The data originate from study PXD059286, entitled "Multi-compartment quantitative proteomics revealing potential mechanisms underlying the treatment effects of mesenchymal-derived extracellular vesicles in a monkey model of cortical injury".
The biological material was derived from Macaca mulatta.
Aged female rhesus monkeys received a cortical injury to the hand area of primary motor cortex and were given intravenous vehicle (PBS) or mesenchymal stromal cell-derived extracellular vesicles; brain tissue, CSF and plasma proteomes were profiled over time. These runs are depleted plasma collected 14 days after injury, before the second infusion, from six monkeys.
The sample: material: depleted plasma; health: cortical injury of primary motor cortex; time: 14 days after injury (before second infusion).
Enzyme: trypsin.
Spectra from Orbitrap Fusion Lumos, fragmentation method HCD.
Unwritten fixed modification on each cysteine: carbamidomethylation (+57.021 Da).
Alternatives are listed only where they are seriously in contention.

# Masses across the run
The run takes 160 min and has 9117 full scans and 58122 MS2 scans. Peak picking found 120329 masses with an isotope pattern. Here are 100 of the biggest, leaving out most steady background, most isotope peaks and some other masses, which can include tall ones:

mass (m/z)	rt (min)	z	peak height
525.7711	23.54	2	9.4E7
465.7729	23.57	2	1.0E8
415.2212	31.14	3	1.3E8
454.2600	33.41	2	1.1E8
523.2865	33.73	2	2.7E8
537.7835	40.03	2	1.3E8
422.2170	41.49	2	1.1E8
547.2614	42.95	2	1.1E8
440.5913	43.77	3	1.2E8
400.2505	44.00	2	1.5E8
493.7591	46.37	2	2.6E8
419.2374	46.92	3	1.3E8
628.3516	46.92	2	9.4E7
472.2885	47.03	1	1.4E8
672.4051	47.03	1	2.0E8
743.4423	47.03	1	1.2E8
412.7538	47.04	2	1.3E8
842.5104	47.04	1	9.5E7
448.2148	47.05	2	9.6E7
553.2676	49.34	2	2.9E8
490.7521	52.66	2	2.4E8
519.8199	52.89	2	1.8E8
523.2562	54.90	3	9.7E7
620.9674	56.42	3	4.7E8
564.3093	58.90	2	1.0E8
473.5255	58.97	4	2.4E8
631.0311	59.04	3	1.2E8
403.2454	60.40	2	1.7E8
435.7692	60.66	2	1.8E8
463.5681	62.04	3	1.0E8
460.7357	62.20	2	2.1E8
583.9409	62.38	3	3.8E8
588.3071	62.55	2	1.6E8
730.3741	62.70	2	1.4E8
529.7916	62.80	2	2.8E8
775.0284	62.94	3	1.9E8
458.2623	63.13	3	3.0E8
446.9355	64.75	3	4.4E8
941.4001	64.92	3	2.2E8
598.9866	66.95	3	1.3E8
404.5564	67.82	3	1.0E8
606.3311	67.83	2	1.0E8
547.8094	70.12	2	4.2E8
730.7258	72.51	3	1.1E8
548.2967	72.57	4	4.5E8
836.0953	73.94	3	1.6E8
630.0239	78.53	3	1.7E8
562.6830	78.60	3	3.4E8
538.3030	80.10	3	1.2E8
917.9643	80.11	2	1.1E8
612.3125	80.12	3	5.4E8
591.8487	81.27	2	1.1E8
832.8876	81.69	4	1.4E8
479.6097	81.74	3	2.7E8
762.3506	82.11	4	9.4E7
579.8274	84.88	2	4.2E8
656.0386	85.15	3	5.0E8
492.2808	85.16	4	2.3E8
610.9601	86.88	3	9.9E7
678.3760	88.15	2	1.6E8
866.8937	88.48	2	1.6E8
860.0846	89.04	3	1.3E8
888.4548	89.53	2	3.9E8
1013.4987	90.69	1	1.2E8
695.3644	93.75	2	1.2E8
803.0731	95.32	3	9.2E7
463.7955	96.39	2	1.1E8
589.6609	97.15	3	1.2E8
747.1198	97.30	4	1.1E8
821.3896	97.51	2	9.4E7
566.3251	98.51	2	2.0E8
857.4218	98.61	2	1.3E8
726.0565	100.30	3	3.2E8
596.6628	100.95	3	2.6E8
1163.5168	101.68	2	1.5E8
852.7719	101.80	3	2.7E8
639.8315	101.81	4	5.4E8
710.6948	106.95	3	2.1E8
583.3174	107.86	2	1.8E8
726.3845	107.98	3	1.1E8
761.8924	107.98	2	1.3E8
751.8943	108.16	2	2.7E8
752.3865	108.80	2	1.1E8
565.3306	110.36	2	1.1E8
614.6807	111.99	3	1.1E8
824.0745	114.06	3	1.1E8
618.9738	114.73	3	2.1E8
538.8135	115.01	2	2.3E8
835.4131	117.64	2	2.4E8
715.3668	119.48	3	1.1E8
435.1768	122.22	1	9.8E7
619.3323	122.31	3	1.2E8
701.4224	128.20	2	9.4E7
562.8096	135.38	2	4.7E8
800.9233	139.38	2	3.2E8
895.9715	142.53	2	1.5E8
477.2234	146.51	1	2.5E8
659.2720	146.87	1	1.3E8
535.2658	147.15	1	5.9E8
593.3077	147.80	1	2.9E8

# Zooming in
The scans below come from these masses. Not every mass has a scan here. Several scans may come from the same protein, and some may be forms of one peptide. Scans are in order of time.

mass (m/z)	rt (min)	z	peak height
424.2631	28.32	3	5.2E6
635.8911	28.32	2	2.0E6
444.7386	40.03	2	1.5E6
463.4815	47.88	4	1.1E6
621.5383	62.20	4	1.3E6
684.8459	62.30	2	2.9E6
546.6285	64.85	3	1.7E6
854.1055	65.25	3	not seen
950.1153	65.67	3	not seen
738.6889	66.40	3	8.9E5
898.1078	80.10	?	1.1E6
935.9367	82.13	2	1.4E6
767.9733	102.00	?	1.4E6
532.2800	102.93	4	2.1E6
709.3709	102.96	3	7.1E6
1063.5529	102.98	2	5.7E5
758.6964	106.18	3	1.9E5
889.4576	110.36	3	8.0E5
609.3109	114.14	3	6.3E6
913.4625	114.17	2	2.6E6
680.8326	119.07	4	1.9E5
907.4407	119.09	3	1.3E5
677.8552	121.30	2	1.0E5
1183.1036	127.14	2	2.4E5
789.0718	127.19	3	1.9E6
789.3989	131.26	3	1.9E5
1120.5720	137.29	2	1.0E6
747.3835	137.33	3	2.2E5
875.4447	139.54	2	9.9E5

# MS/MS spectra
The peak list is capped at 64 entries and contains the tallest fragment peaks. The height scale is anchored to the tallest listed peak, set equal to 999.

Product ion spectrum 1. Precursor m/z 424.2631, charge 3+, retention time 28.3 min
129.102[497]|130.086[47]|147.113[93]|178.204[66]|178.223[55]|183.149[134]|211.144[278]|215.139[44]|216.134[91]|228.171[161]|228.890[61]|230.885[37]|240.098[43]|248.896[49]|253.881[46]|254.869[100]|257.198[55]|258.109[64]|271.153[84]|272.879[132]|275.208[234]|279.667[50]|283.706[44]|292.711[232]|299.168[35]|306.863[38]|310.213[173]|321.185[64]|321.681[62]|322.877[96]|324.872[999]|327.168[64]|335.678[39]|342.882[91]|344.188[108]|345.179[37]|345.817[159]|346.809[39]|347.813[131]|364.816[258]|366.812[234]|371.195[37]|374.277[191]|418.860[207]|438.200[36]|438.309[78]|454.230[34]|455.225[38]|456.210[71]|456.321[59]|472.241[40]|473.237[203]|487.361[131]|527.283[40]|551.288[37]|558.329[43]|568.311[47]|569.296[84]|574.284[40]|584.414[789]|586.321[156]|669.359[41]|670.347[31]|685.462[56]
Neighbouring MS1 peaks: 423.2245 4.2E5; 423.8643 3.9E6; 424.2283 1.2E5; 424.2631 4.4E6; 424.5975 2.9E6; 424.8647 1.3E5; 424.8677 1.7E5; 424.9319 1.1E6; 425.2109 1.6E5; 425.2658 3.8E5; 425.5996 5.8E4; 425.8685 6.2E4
Peak identities: 129.102 = y1-H2O, 130.086 = y1-NH3, 147.113 = y1, 216.134 = b2, 257.198 = y2-H2O, 275.208 = y2, 292.711 = y5++, 310.213 = internal-PLV, 327.168 = b3-H2O, 335.678 = b6-NH3++, 344.188 = b6++, 345.179 = b3, 371.195 = internal-EQL, 374.277 = y3, 438.309 = internal-PLVK, 455.225 = b4-H2O, 456.210 = b4-NH3, 472.241 = internal-EQLT, 473.237 = b4, 487.361 = y4, 558.329 = a5, 568.311 = b5-H2O, 569.296 = b5-NH3, 584.414 = y5, 586.321 = b5, 669.359 = b6-H2O, 670.347 = b6-NH3, 685.462 = y6
Top hit: SKEQLTPLVKK
Confidence: 99%
Next best: none close
Source protein: Apolipoprotein A-II (APOA2, P02653)

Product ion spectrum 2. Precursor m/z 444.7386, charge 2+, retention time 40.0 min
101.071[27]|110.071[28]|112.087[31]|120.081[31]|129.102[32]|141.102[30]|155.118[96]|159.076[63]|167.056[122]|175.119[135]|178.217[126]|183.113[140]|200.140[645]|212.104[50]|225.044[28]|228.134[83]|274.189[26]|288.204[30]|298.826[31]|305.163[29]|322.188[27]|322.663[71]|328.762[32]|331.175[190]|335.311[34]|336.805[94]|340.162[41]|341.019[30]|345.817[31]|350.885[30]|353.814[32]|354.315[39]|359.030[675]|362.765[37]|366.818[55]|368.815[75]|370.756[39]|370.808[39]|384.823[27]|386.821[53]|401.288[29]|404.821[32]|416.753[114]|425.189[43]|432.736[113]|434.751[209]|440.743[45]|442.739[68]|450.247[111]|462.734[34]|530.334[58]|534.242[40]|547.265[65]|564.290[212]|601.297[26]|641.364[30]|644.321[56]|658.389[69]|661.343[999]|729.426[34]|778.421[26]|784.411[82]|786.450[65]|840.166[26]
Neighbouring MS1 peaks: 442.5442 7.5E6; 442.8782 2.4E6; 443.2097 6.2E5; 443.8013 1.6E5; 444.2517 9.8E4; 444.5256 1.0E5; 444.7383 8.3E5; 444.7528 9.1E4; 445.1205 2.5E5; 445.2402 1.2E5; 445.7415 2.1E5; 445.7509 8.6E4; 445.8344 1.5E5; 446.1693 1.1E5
Peak identities: 112.087 = imm R-NH3, 120.081 = imm F, 175.119 = y1, 200.140 = a2, 212.104 = internal-PN, 228.134 = b2, 305.163 = y2-NH3, 322.188 = y2, 322.663 = y6-NH3++, 331.175 = y6++, 340.162 = internal-PNGA, 450.247 = y4, 547.265 = y5-NH3, 564.290 = y5, 644.321 = y6-NH3, 661.343 = y6
Top hit: NLPNGAFR
Confidence: 99%
Next best: none close
Source protein: Complement C1r subcomponent (C1R, F7DNJ5)

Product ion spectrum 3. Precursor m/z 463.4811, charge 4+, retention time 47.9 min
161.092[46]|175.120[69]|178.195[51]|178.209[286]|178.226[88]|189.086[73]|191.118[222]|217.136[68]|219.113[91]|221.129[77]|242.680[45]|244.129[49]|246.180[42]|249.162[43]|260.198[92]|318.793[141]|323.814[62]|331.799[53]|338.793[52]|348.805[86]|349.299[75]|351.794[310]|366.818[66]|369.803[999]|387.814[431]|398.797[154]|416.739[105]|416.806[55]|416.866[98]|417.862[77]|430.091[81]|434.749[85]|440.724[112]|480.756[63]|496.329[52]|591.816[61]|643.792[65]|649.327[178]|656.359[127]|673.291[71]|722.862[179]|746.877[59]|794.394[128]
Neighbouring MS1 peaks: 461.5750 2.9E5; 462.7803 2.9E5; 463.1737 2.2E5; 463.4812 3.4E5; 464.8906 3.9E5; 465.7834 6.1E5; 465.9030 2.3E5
Peak identities: 191.118 = a2, 219.113 = b2, 260.198 = y2, 496.329 = y4, 591.816 = y9++, 649.327 = y10++, 656.359 = y5, 722.862 = y11++
Top hit: FASTFDKNFHCHVLK
Confidence: 99%
Next best: none close
Source protein: Serpin family A member 10 (SERPINA10, F7F6Y0)

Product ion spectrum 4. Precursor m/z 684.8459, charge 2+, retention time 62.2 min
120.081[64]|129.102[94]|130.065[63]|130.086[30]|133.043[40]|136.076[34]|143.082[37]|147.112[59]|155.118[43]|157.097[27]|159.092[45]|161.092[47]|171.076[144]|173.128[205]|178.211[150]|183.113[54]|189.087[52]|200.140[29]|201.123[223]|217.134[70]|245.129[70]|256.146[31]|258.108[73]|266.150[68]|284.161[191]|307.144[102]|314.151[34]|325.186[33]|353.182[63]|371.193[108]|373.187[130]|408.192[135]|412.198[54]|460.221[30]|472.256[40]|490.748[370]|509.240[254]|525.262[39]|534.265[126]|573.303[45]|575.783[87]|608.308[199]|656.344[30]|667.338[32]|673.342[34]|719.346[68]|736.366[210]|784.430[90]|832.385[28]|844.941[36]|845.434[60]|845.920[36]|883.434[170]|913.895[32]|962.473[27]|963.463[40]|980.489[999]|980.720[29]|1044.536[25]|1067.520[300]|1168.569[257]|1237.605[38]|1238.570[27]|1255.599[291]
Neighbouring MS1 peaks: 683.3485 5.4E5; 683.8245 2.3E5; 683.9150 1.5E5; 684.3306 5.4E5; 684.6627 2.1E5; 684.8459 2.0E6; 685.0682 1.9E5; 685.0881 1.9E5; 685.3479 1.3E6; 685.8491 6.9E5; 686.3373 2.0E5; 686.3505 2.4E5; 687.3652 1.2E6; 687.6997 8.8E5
Peak identities: 120.081 = imm F, 129.102 = y1-H2O, 130.086 = y1-NH3, 133.043 = imm C(cam), 147.112 = y1, 161.092 = internal-ST-CO, 171.076 = internal-ST-H2O, 173.128 = a2, 183.113 = b2-H2O, 189.087 = internal-ST, 201.123 = b2, 217.134 = internal-PF-CO, 245.129 = internal-PF, 284.161 = b3-H2O, 307.144 = y2, 371.193 = b4-H2O, 373.187 = internal-PFQ, 408.192 = y3, 460.221 = internal-SPFQ, 472.256 = internal-PFQV, 490.748 = y8++, 509.240 = y4, 525.262 = y9-H2O++, 534.265 = y9++, 573.303 = internal-PFQVT, 575.783 = y10-H2O++, 608.308 = y5, 719.346 = y6-NH3, 736.366 = y6, 883.434 = y7, 962.473 = y8-H2O, 963.463 = y8-NH3, 980.489 = y8, 1044.536 = b10-H2O, 1067.520 = y9, 1168.569 = y10, 1238.570 = y11-NH3, 1255.599 = y11
Top hit: ISTSPFQVTTCK
Confidence: 99%
Next best: none close
Source protein: Angiogenin (ANG, Q8WN63)

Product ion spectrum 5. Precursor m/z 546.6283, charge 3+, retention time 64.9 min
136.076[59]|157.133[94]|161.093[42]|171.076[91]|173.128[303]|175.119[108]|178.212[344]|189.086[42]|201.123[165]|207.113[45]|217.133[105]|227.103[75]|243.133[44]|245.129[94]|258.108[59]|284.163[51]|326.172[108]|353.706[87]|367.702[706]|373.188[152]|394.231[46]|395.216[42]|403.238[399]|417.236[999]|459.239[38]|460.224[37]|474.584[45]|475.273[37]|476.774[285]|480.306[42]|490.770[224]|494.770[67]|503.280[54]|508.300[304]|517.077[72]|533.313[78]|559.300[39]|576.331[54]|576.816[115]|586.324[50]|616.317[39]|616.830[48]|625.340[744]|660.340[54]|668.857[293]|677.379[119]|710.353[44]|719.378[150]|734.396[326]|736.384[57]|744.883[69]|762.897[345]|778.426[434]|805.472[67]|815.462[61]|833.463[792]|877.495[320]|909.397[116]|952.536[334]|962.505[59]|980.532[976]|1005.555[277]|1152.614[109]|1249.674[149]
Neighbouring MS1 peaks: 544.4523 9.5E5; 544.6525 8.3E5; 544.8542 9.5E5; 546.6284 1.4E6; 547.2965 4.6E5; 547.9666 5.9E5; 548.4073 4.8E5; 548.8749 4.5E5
Against scan 4, the neutral mass is about 269.19 Da heavier. Recurring here: that scan's b2. Moved by the same mass: scan 4's y2 to 576.331 (y4 here), y3 to 677.379 (y5 here), y4 to 778.426 (y6 here), y5 to 877.495 (y7 here), y6 to 1005.555 (y8 here).
Peak identities: 173.128 = a2, 175.119 = y1, 201.123 = b2, 284.163 = b3-H2O, 373.188 = internal-PFQ, 494.770 = y8-NH3++, 503.280 = y8++, 559.300 = y4-NH3, 576.331 = y4, 576.816 = y9++, 616.830 = y10-NH3++, 625.340 = y10++, 668.857 = y11++, 677.379 = y5, 719.378 = y12++, 762.897 = y13++, 778.426 = y6, 877.495 = y7, 1005.555 = y8, 1152.614 = y9, 1249.674 = y10
Top hit: ISTSPFQVTTCKLR
Confidence: 99%
Next best: none close
Source protein: Angiogenin (ANG, Q8WN63)

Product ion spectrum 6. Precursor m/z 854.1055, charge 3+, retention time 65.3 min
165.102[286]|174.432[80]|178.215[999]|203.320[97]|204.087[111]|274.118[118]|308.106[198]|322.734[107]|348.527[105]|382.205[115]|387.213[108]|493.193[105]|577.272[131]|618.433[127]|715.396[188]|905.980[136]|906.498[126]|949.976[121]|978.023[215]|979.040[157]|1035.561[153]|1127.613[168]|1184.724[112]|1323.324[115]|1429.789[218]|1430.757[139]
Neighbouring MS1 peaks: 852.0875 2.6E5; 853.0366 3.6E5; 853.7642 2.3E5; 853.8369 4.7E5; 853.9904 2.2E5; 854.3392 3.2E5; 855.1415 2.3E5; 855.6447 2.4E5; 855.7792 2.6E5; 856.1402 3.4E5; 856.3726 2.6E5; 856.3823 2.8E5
Peak identities: 308.106 = b2, 493.193 = b4, 715.396 = y13++, 905.980 = y17++, 978.023 = y19++, 1429.789 = y13
Top hit: FCGQLGSPLGNPPGKKEFLSQGNK
Confidence: 60%
Next best: none of these (40%)
Source protein: Complement C1r subcomponent (C1R, F7DNJ5), if the peptide is right

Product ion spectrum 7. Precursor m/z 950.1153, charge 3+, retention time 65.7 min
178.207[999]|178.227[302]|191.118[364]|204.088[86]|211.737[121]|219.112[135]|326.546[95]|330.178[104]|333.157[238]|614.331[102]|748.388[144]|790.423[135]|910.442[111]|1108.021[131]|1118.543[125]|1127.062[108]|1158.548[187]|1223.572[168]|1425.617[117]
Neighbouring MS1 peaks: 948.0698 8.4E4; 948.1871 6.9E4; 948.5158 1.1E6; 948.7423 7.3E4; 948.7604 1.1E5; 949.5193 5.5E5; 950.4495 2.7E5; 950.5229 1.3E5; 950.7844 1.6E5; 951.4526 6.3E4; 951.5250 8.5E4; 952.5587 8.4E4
Peak identities: 191.118 = a2, 219.112 = b2, 333.157 = b3, 910.442 = y15++, 1108.021 = y18++, 1158.548 = y19++
Top hit: AFNAETFTFHADM(ox)CTLSEKEKQVK
Confidence: 60%
Next best: none of these (40%)
Source protein: Albumin (ALB, Q28522), if the peptide is right

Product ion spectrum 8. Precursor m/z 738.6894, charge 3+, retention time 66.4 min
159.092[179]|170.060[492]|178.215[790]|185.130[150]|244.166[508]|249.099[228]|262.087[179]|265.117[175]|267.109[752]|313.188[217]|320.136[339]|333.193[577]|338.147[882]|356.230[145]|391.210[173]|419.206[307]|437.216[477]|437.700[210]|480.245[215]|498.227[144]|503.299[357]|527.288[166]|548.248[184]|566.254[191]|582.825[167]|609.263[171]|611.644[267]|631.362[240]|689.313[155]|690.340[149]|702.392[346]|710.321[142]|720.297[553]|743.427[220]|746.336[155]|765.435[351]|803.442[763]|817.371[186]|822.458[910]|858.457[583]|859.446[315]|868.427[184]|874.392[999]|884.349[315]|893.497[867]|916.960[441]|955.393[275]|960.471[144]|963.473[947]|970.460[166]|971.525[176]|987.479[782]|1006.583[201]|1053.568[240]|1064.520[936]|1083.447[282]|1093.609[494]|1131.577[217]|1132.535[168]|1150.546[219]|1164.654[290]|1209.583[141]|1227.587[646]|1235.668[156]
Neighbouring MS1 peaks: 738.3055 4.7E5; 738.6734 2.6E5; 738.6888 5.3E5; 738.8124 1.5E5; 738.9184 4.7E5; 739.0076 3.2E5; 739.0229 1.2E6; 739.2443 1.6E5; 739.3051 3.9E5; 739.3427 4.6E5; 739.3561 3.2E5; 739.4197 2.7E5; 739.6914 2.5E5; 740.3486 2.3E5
Peak identities: 159.092 = imm W, 333.193 = y2, 437.700 = b9++, 503.299 = y4, 631.362 = y5, 689.313 = b7, 690.340 = y12-H2O++, 702.392 = y6, 803.442 = y7, 817.371 = b8, 874.392 = b9, 963.473 = y8, 970.460 = b10-NH3, 987.479 = b10, 1064.520 = y9, 1132.535 = b11-H2O, 1150.546 = b11, 1209.583 = y10-H2O, 1227.587 = y10
Top hit: AGSKESEQGLYTCTAQGIWK
Confidence: 99%
Next best: none close
Source protein: Complement C1r subcomponent (C1R, F7DNJ5)
Likely also present: KCSYTEDAQCIDGTIEVPK, 3+, precursor 738.67. Ions: 244.166 = y2, 743.427 = y7, 858.457 = y8, 884.349 = b7, 1083.447 = b9, 1131.577 = y10

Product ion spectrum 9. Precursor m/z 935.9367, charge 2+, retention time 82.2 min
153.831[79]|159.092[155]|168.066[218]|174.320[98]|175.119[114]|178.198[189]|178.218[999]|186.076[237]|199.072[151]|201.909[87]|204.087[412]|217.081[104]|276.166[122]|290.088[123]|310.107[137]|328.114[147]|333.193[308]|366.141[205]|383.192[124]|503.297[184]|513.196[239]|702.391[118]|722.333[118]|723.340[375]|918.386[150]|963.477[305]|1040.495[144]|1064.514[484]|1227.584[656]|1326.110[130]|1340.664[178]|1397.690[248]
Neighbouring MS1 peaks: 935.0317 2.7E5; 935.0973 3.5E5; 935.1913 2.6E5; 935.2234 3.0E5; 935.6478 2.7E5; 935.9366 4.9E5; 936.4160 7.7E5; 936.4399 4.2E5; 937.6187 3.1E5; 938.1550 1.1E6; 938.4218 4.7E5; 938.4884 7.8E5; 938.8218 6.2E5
Against scan 8, the neutral mass is about 343.19 Da lighter. Recurring here: that scan's y2, y4, y6, y8, y9 and y10.
Peak identities: 159.092 = imm W, 199.072 = b2-H2O, 217.081 = b2, 328.114 = b3-H2O, 333.193 = y2, 503.297 = y4, 513.196 = b5-H2O, 702.391 = y6, 963.477 = y8, 1064.514 = y9, 1227.584 = y10, 1340.664 = y11, 1397.690 = y12
Top hit: ESEQGLYTCTAQGIWK
Confidence: 99%
Next best: none close
Source protein: Complement C1r subcomponent (C1R, F7DNJ5)

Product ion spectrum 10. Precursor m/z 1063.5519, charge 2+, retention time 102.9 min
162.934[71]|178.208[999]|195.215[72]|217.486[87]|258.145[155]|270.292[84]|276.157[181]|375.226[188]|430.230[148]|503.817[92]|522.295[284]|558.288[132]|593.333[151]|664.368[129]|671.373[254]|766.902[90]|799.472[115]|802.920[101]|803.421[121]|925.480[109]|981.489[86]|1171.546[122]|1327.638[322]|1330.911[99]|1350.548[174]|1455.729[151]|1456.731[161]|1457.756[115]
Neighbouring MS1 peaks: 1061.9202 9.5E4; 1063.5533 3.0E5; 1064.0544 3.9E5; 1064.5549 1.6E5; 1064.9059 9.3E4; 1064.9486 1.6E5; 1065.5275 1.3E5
Peak identities: 258.145 = y2-H2O, 276.157 = y2, 375.226 = y3, 430.230 = b4, 522.295 = y4, 558.288 = b5, 593.333 = y5, 664.368 = y6, 671.373 = b6, 799.472 = b7, 802.920 = b15++, 803.421 = b15++ isotope, 925.480 = y8, 981.489 = b18-H2O++, 1171.546 = y10, 1327.638 = y12, 1455.729 = y13, 1456.731 = y13 isotope
Top hit: ATKEQLKGVMDNFAAFVEK
Confidence: 99%
Next best: none close
Source protein: Albumin (ALB, Q28522)

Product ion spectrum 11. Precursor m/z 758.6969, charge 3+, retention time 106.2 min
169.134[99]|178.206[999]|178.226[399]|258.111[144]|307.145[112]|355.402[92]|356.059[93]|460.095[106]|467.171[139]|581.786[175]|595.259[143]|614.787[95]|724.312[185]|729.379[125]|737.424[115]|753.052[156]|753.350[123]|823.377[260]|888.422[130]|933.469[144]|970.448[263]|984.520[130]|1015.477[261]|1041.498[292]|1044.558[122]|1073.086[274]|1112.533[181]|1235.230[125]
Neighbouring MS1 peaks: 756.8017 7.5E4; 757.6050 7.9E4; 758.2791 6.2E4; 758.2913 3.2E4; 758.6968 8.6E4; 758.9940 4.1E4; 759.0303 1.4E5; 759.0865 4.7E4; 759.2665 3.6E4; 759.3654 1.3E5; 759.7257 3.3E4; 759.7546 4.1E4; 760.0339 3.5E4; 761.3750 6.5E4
Peak identities: 258.111 = b2, 307.145 = y2, 467.171 = y3, 581.786 = b10++, 595.259 = y4, 724.312 = y5, 823.377 = y6, 970.448 = y7, 1015.477 = b9, 1041.498 = y8, 1112.533 = y9
Top hit: EQLKGVMDNFAAFVEKCCK
Confidence: 99%
Next best: none close
Source protein: Albumin (ALB, Q28522)

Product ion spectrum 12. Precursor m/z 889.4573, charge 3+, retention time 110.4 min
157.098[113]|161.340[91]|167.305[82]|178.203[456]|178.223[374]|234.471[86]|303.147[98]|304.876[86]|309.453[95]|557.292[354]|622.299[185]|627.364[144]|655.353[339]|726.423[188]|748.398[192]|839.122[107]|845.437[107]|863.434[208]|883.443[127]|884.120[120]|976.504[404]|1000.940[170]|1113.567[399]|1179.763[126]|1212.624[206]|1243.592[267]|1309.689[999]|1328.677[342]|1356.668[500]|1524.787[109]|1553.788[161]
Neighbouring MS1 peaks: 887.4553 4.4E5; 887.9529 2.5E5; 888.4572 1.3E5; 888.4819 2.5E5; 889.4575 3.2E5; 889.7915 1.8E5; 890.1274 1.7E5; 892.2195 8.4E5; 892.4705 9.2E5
Peak identities: 157.098 = internal-VG, 557.292 = y9++, 622.299 = b12++, 627.364 = b6, 655.353 = y11++, 726.423 = b7, 748.398 = y6, 845.437 = b16++, 863.434 = y7, 883.443 = precursor-NH3+++, 976.504 = y8, 1113.567 = y9, 1212.624 = y10, 1243.592 = b12, 1309.689 = y11, 1328.677 = a13, 1356.668 = b13
Top hit: GSRNIVVGCENGLPVHLDESIFRP with an M+1 precursor
Confidence: 90%
Next best: none close
Source protein: Angiogenin (ANG, Q8WN63)

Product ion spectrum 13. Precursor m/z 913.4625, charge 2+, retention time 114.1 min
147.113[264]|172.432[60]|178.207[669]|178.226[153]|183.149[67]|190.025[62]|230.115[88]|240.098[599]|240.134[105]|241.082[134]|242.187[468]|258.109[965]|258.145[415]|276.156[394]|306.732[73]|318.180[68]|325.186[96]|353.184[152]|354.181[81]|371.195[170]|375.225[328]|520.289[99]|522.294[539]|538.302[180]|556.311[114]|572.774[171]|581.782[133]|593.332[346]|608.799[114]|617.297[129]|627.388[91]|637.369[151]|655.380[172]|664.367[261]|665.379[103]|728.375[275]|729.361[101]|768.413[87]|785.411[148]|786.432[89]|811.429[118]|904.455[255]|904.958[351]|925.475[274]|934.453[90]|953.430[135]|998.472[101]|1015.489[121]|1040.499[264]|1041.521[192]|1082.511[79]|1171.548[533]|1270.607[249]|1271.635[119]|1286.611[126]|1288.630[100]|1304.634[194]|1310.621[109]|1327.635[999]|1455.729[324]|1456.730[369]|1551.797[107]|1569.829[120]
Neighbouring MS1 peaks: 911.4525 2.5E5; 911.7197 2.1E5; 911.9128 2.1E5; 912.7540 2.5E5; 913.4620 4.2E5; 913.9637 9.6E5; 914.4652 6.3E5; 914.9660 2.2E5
Relative to scan 10, this peptide measures about 300.18 Da lighter. Recurring here: that scan's y3, y4, y5, y6, y8, y10, y12 and y13. Moved by the same mass: that scan's b5 to 258.109 (b2 here), b6 to 371.195 (b3 here).
Peak identities: 147.113 = y1, 230.115 = a2, 240.098 = b2-H2O, 241.082 = b2-NH3, 242.187 = internal-LK, 258.109 = b2, 258.145 = y2-H2O, 276.156 = y2, 318.180 = internal-AFV, 353.184 = b3-H2O, 371.195 = b3, 375.225 = y3, 522.294 = y4, 538.302 = b5-H2O, 556.311 = b5, 572.774 = b10-H2O++, 581.782 = b10++, 593.332 = y5, 617.297 = b11++, 627.388 = a6, 637.369 = b6-H2O, 655.380 = b6, 664.367 = y6, 728.375 = y13++, 768.413 = b7-H2O, 811.429 = y7, 904.455 = precursor-H2O++, 904.958 = precursor-NH3++, 925.475 = y8, 998.472 = b9-NH3, 1015.489 = b9, 1040.499 = y9, 1171.548 = y10, 1270.607 = y11, 1286.611 = b12-H2O, 1304.634 = b12, 1310.621 = y12-NH3, 1327.635 = y12, 1455.729 = y13, 1456.730 = y13 isotope, 1551.797 = y14-NH3
Top hit: EQLKGVMDNFAAFVEK
Confidence: 99%
Next best: none close
Source protein: Albumin (ALB, Q28522)

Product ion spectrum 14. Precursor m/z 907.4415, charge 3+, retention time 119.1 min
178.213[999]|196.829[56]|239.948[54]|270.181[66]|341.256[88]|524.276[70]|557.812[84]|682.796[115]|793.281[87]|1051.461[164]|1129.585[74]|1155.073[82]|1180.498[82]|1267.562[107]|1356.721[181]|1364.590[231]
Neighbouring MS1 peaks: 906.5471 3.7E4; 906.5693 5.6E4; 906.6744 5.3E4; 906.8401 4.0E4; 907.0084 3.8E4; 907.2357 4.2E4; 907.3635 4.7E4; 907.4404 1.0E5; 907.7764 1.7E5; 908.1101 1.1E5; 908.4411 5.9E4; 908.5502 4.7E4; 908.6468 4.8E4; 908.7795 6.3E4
Peak identities: 341.256 = b3, 524.276 = y4, 557.812 = b9++, 682.796 = y11++, 1051.461 = y8, 1180.498 = y9, 1356.721 = b11, 1364.590 = y11
Top hit: VKLVFQHFDLEPSEGCFYDYVK
Confidence: 90%
Next best: none close
Source protein: Complement C1r subcomponent (C1R, F7DNJ5)

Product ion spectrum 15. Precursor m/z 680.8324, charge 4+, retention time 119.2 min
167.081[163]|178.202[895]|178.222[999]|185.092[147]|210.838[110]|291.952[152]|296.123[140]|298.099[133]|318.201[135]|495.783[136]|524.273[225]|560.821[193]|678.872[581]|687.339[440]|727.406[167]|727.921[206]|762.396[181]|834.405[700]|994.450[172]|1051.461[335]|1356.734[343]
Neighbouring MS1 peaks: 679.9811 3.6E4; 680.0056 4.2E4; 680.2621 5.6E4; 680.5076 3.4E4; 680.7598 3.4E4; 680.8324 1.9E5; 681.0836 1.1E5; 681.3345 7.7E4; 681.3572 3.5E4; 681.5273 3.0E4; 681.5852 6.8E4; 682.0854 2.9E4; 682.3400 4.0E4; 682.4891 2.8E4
The same neutral mass as scan 14, in a different charge state and at about the same time. The peaks in common include that scan's b11, y4 and y8.
Peak identities: 167.081 = internal-PS-H2O, 185.092 = internal-PS, 524.273 = y4, 678.872 = b11++, 687.339 = y5, 727.406 = b12++, 762.396 = b13-NH3++, 834.405 = y6, 994.450 = y7, 1051.461 = y8, 1356.734 = b11
Top hit: VKLVFQHFDLEPSEGCFYDYVK
Confidence: 90%
Next best: none close
Source protein: Complement C1r subcomponent (C1R, F7DNJ5)

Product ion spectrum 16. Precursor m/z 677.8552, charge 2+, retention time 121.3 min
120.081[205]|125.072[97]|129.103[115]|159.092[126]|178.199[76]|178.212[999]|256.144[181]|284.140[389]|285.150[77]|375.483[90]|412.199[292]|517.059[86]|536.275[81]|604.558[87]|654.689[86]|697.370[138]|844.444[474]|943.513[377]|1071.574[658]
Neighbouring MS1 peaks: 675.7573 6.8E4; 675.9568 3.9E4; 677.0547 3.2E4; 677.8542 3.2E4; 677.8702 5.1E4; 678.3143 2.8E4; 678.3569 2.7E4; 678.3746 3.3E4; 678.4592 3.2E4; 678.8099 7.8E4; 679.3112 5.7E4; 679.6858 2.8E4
Peak identities: 120.081 = imm F, 159.092 = imm W, 256.144 = a2, 284.140 = b2, 412.199 = b3, 697.370 = y6, 844.444 = y7, 943.513 = y8, 1071.574 = y9
Top hit: PWQVFTNIHGR
Confidence: 90%
Next best: none close
Source protein: Complement C1r subcomponent (C1R, F7DNJ5)

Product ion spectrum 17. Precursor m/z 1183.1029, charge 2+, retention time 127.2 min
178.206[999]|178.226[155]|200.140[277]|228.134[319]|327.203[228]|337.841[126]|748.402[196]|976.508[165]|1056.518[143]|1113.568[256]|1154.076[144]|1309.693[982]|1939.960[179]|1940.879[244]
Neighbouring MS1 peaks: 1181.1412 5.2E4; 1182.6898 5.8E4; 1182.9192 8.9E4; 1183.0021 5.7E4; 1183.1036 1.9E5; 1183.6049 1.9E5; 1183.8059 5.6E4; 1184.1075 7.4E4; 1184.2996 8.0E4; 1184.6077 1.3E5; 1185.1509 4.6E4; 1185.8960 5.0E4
Peak identities: 200.140 = a2, 228.134 = b2, 327.203 = b3, 748.402 = y6, 976.508 = y8, 1056.518 = b10, 1113.568 = y9, 1309.693 = y11
Top hit: NIVVGCENGLPVHLDESIFRP
Confidence: 90%
Next best: none close
Source protein: Angiogenin (ANG, Q8WN63)

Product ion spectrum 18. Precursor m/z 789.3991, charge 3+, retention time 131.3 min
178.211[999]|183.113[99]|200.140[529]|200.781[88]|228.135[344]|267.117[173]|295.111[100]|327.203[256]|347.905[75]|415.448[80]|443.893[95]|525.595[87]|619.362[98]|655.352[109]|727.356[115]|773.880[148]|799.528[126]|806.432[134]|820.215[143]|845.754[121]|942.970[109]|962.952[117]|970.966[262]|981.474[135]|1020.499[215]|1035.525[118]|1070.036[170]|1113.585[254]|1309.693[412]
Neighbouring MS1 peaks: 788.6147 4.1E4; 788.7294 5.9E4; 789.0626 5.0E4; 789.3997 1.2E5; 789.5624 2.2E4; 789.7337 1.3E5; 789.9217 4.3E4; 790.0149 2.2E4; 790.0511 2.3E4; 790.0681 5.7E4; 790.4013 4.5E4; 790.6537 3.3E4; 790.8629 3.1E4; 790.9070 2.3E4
Compared with scan 17, this peptide measures about 0.98 Da heavier. Shared peaks include that scan's b2, b3, y9 and y11.
Peak identities: 200.140 = a2, 228.135 = b2, 327.203 = b3, 619.362 = y5, 655.352 = y11++, 970.966 = y17++, 1020.499 = y18++, 1070.036 = y19++, 1113.585 = y9, 1309.693 = y11
Top hit: NIVVGCEN(deam)GLPVHLDESIFRP
Confidence: 80%
Next best: none of these (20%)
Source protein: Angiogenin (ANG, Q8WN63), if the peptide is right

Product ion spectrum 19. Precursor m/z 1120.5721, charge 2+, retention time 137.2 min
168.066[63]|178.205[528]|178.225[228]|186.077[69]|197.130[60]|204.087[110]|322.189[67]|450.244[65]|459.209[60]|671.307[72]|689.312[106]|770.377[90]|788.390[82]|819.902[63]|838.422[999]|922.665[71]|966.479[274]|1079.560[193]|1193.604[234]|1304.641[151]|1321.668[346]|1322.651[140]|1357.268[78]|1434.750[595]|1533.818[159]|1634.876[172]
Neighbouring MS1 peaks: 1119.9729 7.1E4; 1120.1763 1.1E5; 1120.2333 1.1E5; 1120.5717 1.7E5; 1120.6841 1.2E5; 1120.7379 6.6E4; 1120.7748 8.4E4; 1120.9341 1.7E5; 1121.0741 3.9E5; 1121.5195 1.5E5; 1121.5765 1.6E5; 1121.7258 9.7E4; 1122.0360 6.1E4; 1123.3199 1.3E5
Peak identities: 197.130 = b2-H2O, 322.189 = y2, 450.244 = y3, 459.209 = b4, 689.312 = b6-H2O, 788.390 = b7-H2O, 838.422 = y6, 966.479 = y7, 1079.560 = y8, 1193.604 = y9, 1304.641 = y10-NH3, 1321.668 = y10, 1434.750 = y11, 1533.818 = y12, 1634.876 = y13
Top hit: TLDEFTVIQNLQPQYQFR
Confidence: 99%
Next best: none close
Source protein: Complement C1r subcomponent (C1R, F7DNJ5)

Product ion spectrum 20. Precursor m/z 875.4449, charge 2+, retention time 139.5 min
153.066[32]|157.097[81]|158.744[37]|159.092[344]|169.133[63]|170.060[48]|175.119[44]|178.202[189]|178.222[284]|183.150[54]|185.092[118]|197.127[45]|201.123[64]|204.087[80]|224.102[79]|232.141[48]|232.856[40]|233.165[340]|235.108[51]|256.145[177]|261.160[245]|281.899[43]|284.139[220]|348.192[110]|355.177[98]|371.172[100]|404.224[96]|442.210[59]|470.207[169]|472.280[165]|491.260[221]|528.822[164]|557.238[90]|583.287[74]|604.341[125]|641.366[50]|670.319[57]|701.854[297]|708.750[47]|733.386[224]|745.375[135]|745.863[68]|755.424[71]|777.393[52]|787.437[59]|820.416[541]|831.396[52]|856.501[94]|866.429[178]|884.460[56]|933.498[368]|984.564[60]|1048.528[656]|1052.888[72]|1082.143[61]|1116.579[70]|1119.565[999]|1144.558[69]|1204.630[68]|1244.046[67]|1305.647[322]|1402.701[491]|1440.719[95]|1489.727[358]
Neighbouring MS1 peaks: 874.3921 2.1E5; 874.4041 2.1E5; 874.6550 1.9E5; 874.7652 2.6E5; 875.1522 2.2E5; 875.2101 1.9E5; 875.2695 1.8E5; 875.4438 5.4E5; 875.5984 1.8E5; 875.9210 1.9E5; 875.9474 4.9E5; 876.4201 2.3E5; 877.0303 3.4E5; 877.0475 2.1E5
Peak identities: 157.097 = internal-SP-CO, 159.092 = imm W, 175.119 = y1, 185.092 = internal-SP, 201.123 = internal-LS, 232.141 = y2, 233.165 = a2, 235.108 = internal-FS, 256.145 = internal-PW-CO, 261.160 = b2, 284.139 = internal-PW, 348.192 = b3, 355.177 = internal-PWA, 371.172 = internal-SPW, 404.224 = y4, 442.210 = internal-SPWA, 470.207 = internal-PWAD, 491.260 = y5, 583.287 = internal-PWADL, 604.341 = y6, 670.319 = internal-PWADLS, 701.854 = y13++, 733.386 = y7, 745.375 = y14++, 820.416 = y8, 866.429 = precursor-H2O++, 933.498 = y9, 1048.528 = y10, 1119.565 = y11, 1305.647 = y12, 1402.701 = y13, 1489.727 = y14
Top hit: IFSPWADLSELSATGR
Confidence: 99%
Next best: none close
Source protein: Serpin family A member 10 (SERPINA10, F7F6Y0)

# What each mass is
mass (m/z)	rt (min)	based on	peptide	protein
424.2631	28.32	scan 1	SKEQLTPLVKK	APOA2
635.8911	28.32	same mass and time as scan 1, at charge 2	SKEQLTPLVKK	APOA2
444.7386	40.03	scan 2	NLPNGAFR	C1R
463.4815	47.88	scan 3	FASTFDKNFHCHVLK	SERPINA10
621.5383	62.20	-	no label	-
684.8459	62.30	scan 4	ISTSPFQVTTCK	ANG
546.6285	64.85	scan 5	ISTSPFQVTTCKLR	ANG
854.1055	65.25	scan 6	FCGQLGSPLGNPPGKKEFLSQGNK (uncertain)	C1R, if the peptide is right
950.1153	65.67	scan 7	AFNAETFTFHADM(ox)CTLSEKEKQVK (uncertain)	ALB, if the peptide is right
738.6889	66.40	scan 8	AGSKESEQGLYTCTAQGIWK	C1R
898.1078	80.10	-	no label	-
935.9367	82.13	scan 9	ESEQGLYTCTAQGIWK	C1R
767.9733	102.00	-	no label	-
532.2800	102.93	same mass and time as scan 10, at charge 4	ATKEQLKGVMDNFAAFVEK	ALB
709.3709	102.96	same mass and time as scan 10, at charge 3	ATKEQLKGVMDNFAAFVEK	ALB
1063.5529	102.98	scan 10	ATKEQLKGVMDNFAAFVEK	ALB
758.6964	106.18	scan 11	EQLKGVMDNFAAFVEKCCK	ALB
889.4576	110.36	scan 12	GSRNIVVGCENGLPVHLDESIFRP with an M+1 precursor	ANG
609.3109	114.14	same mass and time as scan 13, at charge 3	EQLKGVMDNFAAFVEK	ALB
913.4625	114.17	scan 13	EQLKGVMDNFAAFVEK	ALB
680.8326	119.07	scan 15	VKLVFQHFDLEPSEGCFYDYVK	C1R
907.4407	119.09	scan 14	VKLVFQHFDLEPSEGCFYDYVK	C1R
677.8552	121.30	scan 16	PWQVFTNIHGR	C1R
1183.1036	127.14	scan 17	NIVVGCENGLPVHLDESIFRP	ANG
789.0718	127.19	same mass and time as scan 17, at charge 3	NIVVGCENGLPVHLDESIFRP	ANG
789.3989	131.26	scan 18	NIVVGCEN(deam)GLPVHLDESIFRP (uncertain)	ANG, if the peptide is right
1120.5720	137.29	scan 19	TLDEFTVIQNLQPQYQFR	C1R
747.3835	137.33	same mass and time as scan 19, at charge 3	TLDEFTVIQNLQPQYQFR	C1R
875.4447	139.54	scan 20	IFSPWADLSELSATGR	SERPINA10

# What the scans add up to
- Scans 2, 8, 9, 14, 15, 16 and 19: 6 peptides of Complement C1r subcomponent (C1R, F7DNJ5). These scans cover residues 59-80, 317-334, 384-391, 420-439 and 479-489 of its 708 residues. Scan 6 may belong here too.
- Scans 3 and 20: 2 peptides of Serpin family A member 10 (SERPINA10, F7F6Y0). These scans cover residues 274-288 and 359-374 of its 443 residues.
- Scans 4, 5, 12 and 17: 4 peptides of Angiogenin (ANG, Q8WN63). These scans cover residues 95-108 and 123-146 of its 146 residues. Scan 18 may belong here too.
- Scans 10, 11 and 13: 3 peptides of Albumin (ALB, Q28522). These scans cover residues 555-576 of its 600 residues. Scan 7 may belong here too.